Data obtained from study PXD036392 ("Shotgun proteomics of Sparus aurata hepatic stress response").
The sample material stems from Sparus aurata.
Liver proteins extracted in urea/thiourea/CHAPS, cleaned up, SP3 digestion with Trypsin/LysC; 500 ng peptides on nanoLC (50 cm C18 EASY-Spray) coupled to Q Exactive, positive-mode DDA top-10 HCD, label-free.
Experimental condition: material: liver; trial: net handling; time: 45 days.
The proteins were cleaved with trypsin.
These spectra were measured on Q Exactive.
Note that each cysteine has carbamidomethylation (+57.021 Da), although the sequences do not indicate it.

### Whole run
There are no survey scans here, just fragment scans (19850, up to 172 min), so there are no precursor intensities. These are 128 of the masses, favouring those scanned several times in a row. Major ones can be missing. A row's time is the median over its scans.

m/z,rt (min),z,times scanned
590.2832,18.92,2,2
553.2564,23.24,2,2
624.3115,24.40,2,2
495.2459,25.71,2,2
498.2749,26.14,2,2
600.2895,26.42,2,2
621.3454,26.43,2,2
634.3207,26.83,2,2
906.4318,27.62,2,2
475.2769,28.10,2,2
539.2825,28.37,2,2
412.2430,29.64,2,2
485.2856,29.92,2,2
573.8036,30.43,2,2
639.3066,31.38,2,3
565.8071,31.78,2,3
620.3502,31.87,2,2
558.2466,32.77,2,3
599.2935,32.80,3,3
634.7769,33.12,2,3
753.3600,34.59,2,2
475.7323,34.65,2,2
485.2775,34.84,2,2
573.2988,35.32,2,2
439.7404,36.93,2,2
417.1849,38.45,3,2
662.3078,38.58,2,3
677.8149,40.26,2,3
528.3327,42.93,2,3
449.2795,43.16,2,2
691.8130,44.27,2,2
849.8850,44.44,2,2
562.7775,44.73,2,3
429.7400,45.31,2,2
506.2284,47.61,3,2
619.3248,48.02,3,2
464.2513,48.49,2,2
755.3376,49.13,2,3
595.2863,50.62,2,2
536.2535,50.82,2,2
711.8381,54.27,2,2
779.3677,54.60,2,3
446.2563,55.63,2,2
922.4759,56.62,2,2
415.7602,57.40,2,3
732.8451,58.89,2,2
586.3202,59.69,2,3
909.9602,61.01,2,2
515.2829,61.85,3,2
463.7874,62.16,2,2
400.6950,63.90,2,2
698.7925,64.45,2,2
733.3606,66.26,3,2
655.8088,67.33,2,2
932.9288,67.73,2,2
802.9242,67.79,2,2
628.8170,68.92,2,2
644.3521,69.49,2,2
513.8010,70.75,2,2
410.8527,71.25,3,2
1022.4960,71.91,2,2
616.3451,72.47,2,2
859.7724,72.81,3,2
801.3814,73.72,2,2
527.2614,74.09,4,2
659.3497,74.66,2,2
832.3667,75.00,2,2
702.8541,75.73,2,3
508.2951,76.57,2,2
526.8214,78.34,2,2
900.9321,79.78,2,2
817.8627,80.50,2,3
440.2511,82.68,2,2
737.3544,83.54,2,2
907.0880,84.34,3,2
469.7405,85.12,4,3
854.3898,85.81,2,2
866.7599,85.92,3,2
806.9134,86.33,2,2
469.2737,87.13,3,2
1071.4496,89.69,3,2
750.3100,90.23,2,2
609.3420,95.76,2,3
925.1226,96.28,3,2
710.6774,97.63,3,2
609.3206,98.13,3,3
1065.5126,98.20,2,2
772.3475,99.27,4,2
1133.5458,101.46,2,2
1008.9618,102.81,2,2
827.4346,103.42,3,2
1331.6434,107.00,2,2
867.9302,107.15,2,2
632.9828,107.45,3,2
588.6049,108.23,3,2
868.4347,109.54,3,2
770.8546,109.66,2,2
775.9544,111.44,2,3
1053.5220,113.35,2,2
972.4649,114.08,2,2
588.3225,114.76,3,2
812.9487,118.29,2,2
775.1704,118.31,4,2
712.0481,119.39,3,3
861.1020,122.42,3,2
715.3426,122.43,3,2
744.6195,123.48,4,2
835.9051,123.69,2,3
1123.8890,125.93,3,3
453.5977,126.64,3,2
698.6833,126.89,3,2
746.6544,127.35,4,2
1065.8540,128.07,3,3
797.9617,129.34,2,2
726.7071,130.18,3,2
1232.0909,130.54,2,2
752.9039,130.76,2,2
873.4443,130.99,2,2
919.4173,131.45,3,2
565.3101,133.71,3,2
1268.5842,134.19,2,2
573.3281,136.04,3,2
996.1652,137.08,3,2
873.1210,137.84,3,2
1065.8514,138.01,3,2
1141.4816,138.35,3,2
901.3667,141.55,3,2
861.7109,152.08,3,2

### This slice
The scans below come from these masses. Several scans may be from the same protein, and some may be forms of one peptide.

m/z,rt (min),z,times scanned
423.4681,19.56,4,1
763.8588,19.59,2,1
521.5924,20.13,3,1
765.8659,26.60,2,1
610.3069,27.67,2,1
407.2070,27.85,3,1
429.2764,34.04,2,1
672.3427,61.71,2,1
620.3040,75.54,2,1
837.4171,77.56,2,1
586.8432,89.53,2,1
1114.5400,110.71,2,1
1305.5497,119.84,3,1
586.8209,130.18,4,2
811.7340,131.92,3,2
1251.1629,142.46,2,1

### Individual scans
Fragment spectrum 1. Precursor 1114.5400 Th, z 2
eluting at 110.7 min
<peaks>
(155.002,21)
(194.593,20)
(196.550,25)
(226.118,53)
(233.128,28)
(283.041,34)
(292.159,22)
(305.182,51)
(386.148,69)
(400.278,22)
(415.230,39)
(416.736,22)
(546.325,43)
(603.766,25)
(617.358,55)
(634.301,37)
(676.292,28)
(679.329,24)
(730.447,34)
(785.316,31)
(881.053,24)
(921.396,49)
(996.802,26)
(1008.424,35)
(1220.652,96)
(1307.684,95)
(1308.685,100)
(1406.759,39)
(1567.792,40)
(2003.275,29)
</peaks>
Assignments: 305.18 is y3 +TGK; 546.33 is y5 +LQ; 617.36 is y6 +A; 730.45 is y7 +L; 1220.65 is y11; 1307.68 is y12 +S; 1406.76 is y13 +V; 921.40 is b7; 1008.42 is b8 +S; 415.23 is y4-18; 233.13 is a2; 226.12 is int. PQ; 386.15 is int. PQC; 1308.69 is y12 M+1
Peptide matches:
  YPQCLCVSPTYELALQTGK, probability 0.90

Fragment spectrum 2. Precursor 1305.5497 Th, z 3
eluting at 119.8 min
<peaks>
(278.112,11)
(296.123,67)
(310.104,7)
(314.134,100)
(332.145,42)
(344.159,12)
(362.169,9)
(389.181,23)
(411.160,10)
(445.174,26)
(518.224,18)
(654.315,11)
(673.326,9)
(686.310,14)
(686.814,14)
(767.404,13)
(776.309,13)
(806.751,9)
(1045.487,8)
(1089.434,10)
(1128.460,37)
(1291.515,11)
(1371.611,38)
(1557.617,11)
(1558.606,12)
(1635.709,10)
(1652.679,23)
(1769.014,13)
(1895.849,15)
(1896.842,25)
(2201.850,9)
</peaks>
Assignments: 654.32 is y6; 767.40 is y7 +L; 1045.49 is y9 +YD; 1371.61 is y12 +PND; 686.31 is y12^2+; 1635.71 is y14 +TY; 1895.85 is y16 +PY; 332.15 is b3 +(+42.01)-STT; 314.13 is b3-18; 445.17 is b4-18; 1652.68 is b14-18; 344.16 is int. PYT-18; 362.17 is int. PYT; 389.18 is int. PYQ; 411.16 is int. HTGD; 518.22 is int. PYQE; 776.31 is int. PYQEEE; 686.81 is y12^2+ M+1; 1896.84 is y16 M+1
Peptide matches:
  (+42.01)-STTMPYQEEEETTTAYDPYTYPNDYDLHTGDPK, probability 0.60

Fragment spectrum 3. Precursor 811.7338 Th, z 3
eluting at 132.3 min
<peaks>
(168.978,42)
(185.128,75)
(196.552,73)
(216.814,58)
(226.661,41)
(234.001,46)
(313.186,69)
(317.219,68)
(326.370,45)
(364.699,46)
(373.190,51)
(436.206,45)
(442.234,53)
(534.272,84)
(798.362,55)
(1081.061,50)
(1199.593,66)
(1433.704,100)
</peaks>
Assignments: 317.22 is y3 +IGK; 534.27 is y5 +GC; 1199.59 is y11; 1433.70 is y13 +PH; 185.13 is b2 +LA; 313.19 is b3 +Q; 373.19 is int. MIQ
Peptide matches:
  LAQWMIQEPHNVGTFFGCIGK, probability 0.90

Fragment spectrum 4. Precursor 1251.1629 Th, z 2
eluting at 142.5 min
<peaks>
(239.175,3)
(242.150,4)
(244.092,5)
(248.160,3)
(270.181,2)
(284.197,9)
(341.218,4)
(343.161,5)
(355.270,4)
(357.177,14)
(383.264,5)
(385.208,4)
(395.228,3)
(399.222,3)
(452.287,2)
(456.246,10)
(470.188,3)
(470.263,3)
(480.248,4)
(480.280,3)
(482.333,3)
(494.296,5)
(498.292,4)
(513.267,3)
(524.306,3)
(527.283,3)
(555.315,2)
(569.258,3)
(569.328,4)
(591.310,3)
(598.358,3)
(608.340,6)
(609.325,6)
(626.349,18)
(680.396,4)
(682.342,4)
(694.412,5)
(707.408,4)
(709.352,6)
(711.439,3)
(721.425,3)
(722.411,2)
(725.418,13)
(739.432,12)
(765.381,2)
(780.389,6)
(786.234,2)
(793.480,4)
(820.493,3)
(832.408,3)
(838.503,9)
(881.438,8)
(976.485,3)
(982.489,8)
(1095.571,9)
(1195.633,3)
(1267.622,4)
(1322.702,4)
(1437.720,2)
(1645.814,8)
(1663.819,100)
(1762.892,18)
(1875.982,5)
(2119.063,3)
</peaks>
Assignments: 248.16 is y2 +TK; 480.25 is y4 +TM; 709.35 is y6 +TQ; 780.39 is y7 +A; 881.44 is y8 +T; 982.49 is y9 +T; 1095.57 is y10 +L; 1322.70 is y12 +QV; 1437.72 is y13 +D; 1663.82 is y15 +PE; 832.41 is y15^2+; 1762.89 is y16 +V; 1875.98 is y17 +L; 2119.06 is y19 +DQ; 284.20 is b3 +IGL; 383.26 is b4 +V; 498.29 is b5 +D; 626.35 is b6 +Q; 739.43 is b7 +L; 838.50 is b8 +V; 1645.81 is y15-18; 480.28 is b5-18; 608.34 is b6-18; 609.33 is b6-17; 721.43 is b7-18; 722.41 is b7-17; 820.49 is b8-18; 355.27 is a4; 598.36 is a6; 711.44 is a7; 242.15 is int. QL; 244.09 is int. DQ; 270.18 is int. GLV; 341.22 is int. QLV; 343.16 is int. VDQ; 357.18 is int. DQL; 385.21 is int. GLVD; 456.25 is int. LVDQ; 470.19 is int. PEDQ; 569.26 is int. PEDQV; 682.34 is int. PEDQVL
Peptide matches:
  IGLVDQLVPEDQVLTTATQTMTK, probability 0.75

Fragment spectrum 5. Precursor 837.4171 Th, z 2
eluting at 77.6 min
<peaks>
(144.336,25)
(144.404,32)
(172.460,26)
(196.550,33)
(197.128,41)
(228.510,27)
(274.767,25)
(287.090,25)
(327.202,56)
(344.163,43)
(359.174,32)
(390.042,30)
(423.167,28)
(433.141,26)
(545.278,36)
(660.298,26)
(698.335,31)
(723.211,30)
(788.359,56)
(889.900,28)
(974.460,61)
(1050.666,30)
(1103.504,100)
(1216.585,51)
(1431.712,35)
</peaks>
Assignments: 545.28 is y4; 660.30 is y5 +D; 788.36 is y6 +Q; 974.46 is y8 +SV; 1103.50 is y9 +E; 1216.59 is y10 +L; 327.20 is b3 +LVN; 359.17 is int. NML
Peptide matches:
  LVNMLESVQDNQQR, probability 0.99

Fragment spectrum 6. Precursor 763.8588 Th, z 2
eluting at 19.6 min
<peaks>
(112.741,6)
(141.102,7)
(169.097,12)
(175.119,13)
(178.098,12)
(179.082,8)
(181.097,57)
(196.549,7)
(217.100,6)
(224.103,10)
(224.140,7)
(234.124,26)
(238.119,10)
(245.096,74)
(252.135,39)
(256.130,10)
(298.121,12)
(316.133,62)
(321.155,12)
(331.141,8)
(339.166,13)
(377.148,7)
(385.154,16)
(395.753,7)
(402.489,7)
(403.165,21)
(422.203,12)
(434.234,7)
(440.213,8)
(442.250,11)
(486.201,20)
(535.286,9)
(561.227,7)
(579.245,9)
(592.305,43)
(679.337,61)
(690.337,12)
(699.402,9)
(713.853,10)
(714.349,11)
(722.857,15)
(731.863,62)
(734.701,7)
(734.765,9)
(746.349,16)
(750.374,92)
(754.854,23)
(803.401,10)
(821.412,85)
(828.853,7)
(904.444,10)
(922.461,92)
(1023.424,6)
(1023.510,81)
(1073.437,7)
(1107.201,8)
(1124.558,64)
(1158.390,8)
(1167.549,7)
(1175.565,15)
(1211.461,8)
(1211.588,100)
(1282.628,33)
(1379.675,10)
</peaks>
Assignments: 175.12 is y1 +R; 434.23 is y4 +ATS; 535.29 is y5 +T; 592.31 is y6 +G; 679.34 is y7 +S; 750.37 is y8 +A; 821.41 is y9 +A; 922.46 is y10 +T; 1023.51 is y11 +T; 1124.56 is y12 +T; 1211.59 is y13 +S; 1282.63 is y14 +A; 1379.68 is y15 +P; 690.34 is y15^2+; 245.10 is b2 +M(+15.99)P; 316.13 is b3 +A; 403.17 is b4 +S; 803.40 is y9-18; 904.44 is y10-18; 181.10 is b2-64; 252.14 is b3-64; 298.12 is b3-18; 339.17 is b4-64; 385.15 is b4-18; 440.21 is b5-64; 486.20 is b5-18; 217.10 is a2; 731.86 is precursor-64^2+; 754.85 is precursor-18^2+; 141.10 is int. PA-28; 169.10 is int. PA; 238.12 is int. PAS-18; 256.13 is int. PAS
Peptide matches:
  M(+15.99)PASTTTAASGTATSR, probability 0.99

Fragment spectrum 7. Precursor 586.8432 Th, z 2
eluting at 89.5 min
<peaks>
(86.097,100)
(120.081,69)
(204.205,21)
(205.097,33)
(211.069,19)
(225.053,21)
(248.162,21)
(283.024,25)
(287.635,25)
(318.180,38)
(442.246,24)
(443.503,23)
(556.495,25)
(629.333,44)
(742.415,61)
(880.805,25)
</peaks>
Assignments: 629.33 is y5; 742.42 is y6 +L; 205.10 is b2 +FG; 318.18 is b3 +L; 86.10 is imm. L/I; 120.08 is imm. F
Peptide matches:
  FGLLLTQQPR, probability 0.85

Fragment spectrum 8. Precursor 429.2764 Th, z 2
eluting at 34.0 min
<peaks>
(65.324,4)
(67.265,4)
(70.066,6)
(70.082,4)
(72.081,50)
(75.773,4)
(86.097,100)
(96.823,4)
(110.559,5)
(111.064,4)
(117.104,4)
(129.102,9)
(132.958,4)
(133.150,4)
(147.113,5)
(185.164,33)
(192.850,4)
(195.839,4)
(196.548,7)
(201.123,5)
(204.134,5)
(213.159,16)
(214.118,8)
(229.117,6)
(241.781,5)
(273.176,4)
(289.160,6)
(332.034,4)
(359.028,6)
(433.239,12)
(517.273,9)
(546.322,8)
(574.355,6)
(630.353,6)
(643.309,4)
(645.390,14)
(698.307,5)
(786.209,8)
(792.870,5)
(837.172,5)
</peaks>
Assignments: 147.11 is y1 +K; 204.13 is y2 +G; 433.24 is y4 +TQ; 546.32 is y5 +L; 645.39 is y6 +V; 213.16 is b2 +IV; 129.10 is y1-18; 185.16 is a2; 72.08 is imm. V; 86.10 is imm. L/I
Peptide matches:
  IVVLTQGK, probability 0.99

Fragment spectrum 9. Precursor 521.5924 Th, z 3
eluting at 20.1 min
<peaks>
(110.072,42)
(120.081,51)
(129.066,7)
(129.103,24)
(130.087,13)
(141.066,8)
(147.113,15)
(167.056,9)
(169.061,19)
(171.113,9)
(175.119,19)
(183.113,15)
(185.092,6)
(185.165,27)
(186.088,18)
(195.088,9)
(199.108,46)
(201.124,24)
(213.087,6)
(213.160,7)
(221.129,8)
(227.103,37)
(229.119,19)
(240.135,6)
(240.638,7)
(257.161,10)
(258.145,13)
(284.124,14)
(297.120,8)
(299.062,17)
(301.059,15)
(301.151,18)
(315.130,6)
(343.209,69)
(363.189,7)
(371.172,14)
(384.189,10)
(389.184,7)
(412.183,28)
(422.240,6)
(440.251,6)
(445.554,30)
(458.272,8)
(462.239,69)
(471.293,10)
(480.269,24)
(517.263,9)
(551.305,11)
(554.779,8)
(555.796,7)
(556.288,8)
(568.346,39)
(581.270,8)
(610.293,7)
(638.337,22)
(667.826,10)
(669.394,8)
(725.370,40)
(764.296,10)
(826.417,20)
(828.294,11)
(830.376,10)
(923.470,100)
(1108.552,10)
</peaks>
Assignments: 175.12 is y1 +R; 343.21 is y3 +PA; 480.27 is y4 +H; 240.64 is y4^2+; 551.31 is y5 +A; 638.34 is y6 +S; 725.37 is y7 +S; 363.19 is y7^2+; 826.42 is y8 +T; 923.47 is y9 +P; 462.24 is y9^2+; 1108.55 is y11 +GQ; 554.78 is y11^2+; 667.83 is y13^2+ +PE; 445.55 is y13^3+; 229.12 is b2 +ID; 517.26 is y10-18^2+; 610.29 is y12-18^2+; 201.12 is a2; 171.11 is int. PT-28; 185.09 is int. DP-28; 186.09 is int. GQ; 199.11 is int. PT; 213.09 is int. DP; 227.10 is int. PE; 284.12 is int. PEG; 297.12 is int. EGQ-18; 315.13 is int. EGQ; 384.19 is int. GQPT; 412.18 is int. PEGQ; 581.27 is int. PTSSAH; 110.07 is imm. H
Peptide matches:
  IDPEGQPTSSAHPAR, probability 0.99

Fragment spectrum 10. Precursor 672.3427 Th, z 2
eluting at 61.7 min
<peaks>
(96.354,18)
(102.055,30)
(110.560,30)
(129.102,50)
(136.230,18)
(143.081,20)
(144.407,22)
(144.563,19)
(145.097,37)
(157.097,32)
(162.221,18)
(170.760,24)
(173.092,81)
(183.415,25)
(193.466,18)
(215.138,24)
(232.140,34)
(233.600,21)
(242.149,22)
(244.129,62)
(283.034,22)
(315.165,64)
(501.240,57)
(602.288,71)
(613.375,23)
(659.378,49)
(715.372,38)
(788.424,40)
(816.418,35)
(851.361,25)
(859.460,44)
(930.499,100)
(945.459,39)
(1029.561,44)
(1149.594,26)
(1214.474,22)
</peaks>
Assignments: 232.14 is y2 +GR; 501.24 is y5 +PGD; 602.29 is y6 +T; 715.37 is y7 +I; 816.42 is y8 +T; 945.46 is y9 +E; 157.10 is b2 +GV; 129.10 is a2; 102.06 is imm. E
Peptide matches:
  GVEIETITPGDGR, probability 0.99
Looks chimeric with: TAAAVAAESGILNR [z=2] - 173.09 is b2; 244.13 is b3; 315.17 is b4; 659.38 is y6; 788.42 is y7; 859.46 is y8; 930.50 is y9; 1029.56 is y10

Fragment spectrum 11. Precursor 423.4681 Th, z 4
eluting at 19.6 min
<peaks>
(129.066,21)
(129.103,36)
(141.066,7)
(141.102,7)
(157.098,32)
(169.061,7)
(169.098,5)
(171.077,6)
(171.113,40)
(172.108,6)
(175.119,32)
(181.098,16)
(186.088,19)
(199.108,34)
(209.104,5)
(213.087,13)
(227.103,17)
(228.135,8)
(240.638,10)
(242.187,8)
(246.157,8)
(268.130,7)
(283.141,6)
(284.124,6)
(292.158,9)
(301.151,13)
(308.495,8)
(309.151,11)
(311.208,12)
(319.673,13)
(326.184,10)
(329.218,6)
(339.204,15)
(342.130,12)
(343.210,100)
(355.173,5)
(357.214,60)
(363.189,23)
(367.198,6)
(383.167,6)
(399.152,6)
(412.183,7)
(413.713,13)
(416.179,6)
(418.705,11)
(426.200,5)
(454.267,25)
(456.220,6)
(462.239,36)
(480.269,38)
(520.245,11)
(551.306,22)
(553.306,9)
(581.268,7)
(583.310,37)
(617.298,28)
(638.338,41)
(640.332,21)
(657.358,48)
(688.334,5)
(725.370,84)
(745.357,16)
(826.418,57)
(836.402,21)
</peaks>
Compared with scan 9, the neutral mass is about 128.09 Da heavier. Recurring here: that scan's y4, y4^2+, y5, y6, y7, y7^2+, y8 and y9^2+. Moved by the same mass: that scan's b2 to 357.21 (b3 here).
Assignments: 175.12 is y1 +R; 246.16 is y2 +A; 343.21 is y3 +P; 172.11 is y3^2+; 480.27 is y4 +H; 240.64 is y4^2+; 551.31 is y5 +A; 638.34 is y6 +S; 319.67 is y6^2+; 725.37 is y7 +S; 363.19 is y7^2+; 826.42 is y8 +T; 413.71 is y8^2+; 462.24 is y9^2+ +P; 308.50 is y9^3+; 242.19 is b2 +KI; 357.21 is b3 +D; 454.27 is b4 +P; 583.31 is b5 +E; 292.16 is b5^2+; 640.33 is b6 +G; 326.18 is y3-17; 339.20 is b3-18; 329.22 is a3; 141.10 is int. PA-28; 169.10 is int. PA; 171.11 is int. PT-28; 181.10 is int. PT-18; 186.09 is int. GQ; 199.11 is int. PT; 209.10 is int. AH; 213.09 is int. DP; 227.10 is int. PE; 283.14 is int. GQP; 284.12 is int. PEG; 342.13 is int. DPE; 383.17 is int. SSAH; 399.15 is int. DPEG; 412.18 is int. PEGQ; 581.27 is int. PTSSAH
Peptide matches:
  KIDPEGQPTSSAHPAR, probability 0.99
Looks chimeric with: VGAPPM(+15.99)EK [z=2] - 157.10 is b2; 228.14 is b3; 520.25 is y4; 617.30 is y5; 688.33 is y6; 745.36 is y7

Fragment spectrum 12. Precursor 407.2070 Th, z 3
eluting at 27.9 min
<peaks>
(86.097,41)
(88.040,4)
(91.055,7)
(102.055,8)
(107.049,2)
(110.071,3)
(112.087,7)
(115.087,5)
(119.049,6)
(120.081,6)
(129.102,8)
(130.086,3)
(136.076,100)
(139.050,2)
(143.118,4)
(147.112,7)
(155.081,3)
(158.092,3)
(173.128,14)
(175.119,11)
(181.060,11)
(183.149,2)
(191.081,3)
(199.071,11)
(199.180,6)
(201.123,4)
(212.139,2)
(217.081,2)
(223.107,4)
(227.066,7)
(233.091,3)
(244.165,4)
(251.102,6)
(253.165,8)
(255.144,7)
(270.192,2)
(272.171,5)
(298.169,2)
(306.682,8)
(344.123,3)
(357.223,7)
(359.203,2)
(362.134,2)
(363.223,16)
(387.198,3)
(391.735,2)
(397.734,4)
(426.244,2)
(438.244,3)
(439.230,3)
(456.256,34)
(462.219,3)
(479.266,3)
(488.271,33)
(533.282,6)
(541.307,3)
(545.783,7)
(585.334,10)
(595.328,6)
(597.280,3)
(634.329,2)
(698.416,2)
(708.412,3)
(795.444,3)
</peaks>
Assignments: 175.12 is y1 +R; 272.17 is y2 +P; 359.20 is y3 +S; 456.26 is y4 +P; 306.68 is y5^2+ +R; 363.22 is y6^2+ +L; 488.27 is y8^2+ +YS; 545.78 is y9^2+ +D; 158.09 is y1-17; 255.14 is y2-17; 438.24 is y4-18; 439.23 is y4-17; 595.33 is y5-17; 298.17 is y5-17^2+; 708.41 is y6-17; 795.44 is y7-17; 397.73 is y7-18^2+; 479.27 is y8-18^2+; 227.07 is b2-18; 102.06 is a1; 217.08 is a2; 173.13 is int. SL-28; 201.12 is int. SL; 223.11 is int. YS-28; 233.09 is int. YS-18; 251.10 is int. YS; 270.19 is int. LR; 357.22 is int. SLR; 86.10 is imm. L/I; 88.04 is imm. D; 112.09 is imm. R-17; 136.08 is imm. Y
Peptide matches:
  EDYSLRPSPR, probability 0.99

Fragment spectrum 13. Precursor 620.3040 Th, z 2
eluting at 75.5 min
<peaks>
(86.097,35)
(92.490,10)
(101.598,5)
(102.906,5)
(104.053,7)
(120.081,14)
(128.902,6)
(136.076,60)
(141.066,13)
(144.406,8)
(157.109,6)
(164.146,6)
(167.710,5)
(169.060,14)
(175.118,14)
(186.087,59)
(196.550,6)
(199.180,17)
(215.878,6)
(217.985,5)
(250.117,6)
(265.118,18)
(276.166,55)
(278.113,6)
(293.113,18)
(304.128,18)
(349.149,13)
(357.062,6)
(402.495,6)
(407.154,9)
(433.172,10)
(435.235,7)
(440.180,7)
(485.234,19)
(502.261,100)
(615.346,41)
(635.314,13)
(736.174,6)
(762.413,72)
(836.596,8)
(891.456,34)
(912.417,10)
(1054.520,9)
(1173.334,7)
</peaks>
Assignments: 175.12 is y1 +R; 276.17 is y2 +T; 502.26 is y4 +PE; 615.35 is y5 +L; 762.41 is y6 +F; 891.46 is y7 +E; 1054.52 is y8 +Y; 186.09 is b2 +AN; 349.15 is b3 +Y; 157.11 is y1-18; 485.23 is y4-17; 169.06 is b2-17; 250.12 is int. NY-28; 265.12 is int. YE-28; 278.11 is int. NY; 293.11 is int. YE; 407.15 is int. NYE; 440.18 is int. YEF; 86.10 is imm. L/I; 120.08 is imm. F; 136.08 is imm. Y
Peptide matches:
  ANYEFLPETR, probability 0.99

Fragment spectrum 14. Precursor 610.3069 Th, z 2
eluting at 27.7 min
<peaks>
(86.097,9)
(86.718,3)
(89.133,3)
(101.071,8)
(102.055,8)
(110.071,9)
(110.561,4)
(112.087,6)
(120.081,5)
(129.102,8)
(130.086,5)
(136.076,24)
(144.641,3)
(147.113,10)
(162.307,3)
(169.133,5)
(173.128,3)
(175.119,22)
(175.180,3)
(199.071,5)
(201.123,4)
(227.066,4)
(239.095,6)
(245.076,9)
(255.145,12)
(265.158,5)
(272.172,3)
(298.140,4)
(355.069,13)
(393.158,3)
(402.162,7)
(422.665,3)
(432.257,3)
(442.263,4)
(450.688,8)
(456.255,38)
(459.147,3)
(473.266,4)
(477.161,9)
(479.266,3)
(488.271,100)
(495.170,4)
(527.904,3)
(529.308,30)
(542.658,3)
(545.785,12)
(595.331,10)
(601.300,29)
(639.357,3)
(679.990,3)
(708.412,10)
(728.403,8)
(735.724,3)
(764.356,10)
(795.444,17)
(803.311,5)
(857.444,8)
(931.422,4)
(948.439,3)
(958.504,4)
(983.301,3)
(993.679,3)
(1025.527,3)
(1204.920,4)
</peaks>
The same neutral mass as scan 12, in a different charge state and at about the same time. The peaks in common include that scan's y1, y2, y4, y8^2+ and y9^2+.
Assignments: 175.12 is y1 +R; 272.17 is y2 +P; 456.26 is y4 +PS; 488.27 is y8^2+; 545.79 is y9^2+ +D; 245.08 is b2 +ED; 495.17 is b4 +YS; 764.36 is b6 +LR; 948.44 is b8 +PS; 255.15 is y2-17; 595.33 is y5-17; 708.41 is y6-17; 795.44 is y7-17; 958.50 is y8-17; 479.27 is y8-18^2+; 227.07 is b2-18; 477.16 is b4-18; 931.42 is b8-17; 102.06 is a1; 601.30 is precursor-18^2+; 173.13 is int. SL-28; 201.12 is int. SL; 86.10 is imm. L/I; 112.09 is imm. R-17; 136.08 is imm. Y
Peptide matches:
  EDYSLRPSPR, probability 0.99

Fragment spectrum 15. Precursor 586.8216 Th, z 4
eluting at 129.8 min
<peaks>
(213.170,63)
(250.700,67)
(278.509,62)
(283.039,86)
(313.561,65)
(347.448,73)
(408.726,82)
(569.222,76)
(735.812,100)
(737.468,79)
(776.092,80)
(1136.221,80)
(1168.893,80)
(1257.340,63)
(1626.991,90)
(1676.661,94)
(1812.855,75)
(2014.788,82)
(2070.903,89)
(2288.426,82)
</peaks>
Assignments: -
Peptide matches: no confident match

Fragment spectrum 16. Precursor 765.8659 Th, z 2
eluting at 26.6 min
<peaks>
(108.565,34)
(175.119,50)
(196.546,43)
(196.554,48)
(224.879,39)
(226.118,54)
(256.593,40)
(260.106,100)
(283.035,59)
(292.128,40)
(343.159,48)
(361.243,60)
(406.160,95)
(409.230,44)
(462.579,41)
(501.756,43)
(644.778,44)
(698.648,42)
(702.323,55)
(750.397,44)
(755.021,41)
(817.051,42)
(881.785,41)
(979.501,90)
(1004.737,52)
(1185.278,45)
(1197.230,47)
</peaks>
Assignments: 175.12 is y1 +R; 409.23 is y3 +PH; 750.40 is y6 +LNN; 979.50 is y8 +TQ; 260.11 is b2 +MQ
Peptide matches:
  MQYQTQLNNPHR picked at isotope +1, probability 0.70

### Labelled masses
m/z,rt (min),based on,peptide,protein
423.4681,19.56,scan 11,KIDPEGQPTSSAHPAR,NOP10
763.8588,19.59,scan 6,M(+15.99)PASTTTAASGTATSR,EIF3L
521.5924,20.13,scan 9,IDPEGQPTSSAHPAR,NOP10
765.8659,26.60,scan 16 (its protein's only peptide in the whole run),MQYQTQLNNPHR picked at isotope +1 (uncertain),"NDUFB4, if the peptide is right (rests on one peptide)"
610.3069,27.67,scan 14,EDYSLRPSPR,Sulfotransferase (A0A671Z0J8)
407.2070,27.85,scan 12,EDYSLRPSPR,Sulfotransferase (A0A671Z0J8)
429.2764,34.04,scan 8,IVVLTQGK,ADK
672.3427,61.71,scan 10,GVEIETITPGDGR,fkbp1ab
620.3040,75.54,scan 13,ANYEFLPETR,Sulfotransferase (A0A671Z0J8)
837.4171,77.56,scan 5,LVNMLESVQDNQQR,CAVIN2
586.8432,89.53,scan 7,FGLLLTQQPR,NOP10
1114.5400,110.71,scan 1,YPQCLCVSPTYELALQTGK,DDX19B
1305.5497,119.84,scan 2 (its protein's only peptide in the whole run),(+42.01)-STTMPYQEEEETTTAYDPYTYPNDYDLHTGDPK (uncertain),"EIF3L, if the peptide is right (rests on one peptide)"
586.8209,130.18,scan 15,unassigned,-
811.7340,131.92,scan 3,LAQWMIQEPHNVGTFFGCIGK,ADK
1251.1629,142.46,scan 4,IGLVDQLVPEDQVLTTATQTMTK (uncertain),-

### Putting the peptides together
- Scans 3 and 8: 2 peptides of adenosine kinase (ADK, A0A671YU26). These scans cover residues 98-118 and 287-294 of its 405 residues.
- Scans 7, 9 and 11: 3 peptides of H/ACA ribonucleoprotein complex subunit 3 (NOP10, A0A671W3M4). These scans cover residues 19-34 and 52-61 of its 64 residues.
- Scans 12, 13 and 14: 2 peptides of Sulfotransferase (LOC115575714, A0A671Z0J8). These scans cover residues 86-95 and 230-239 of its 283 residues.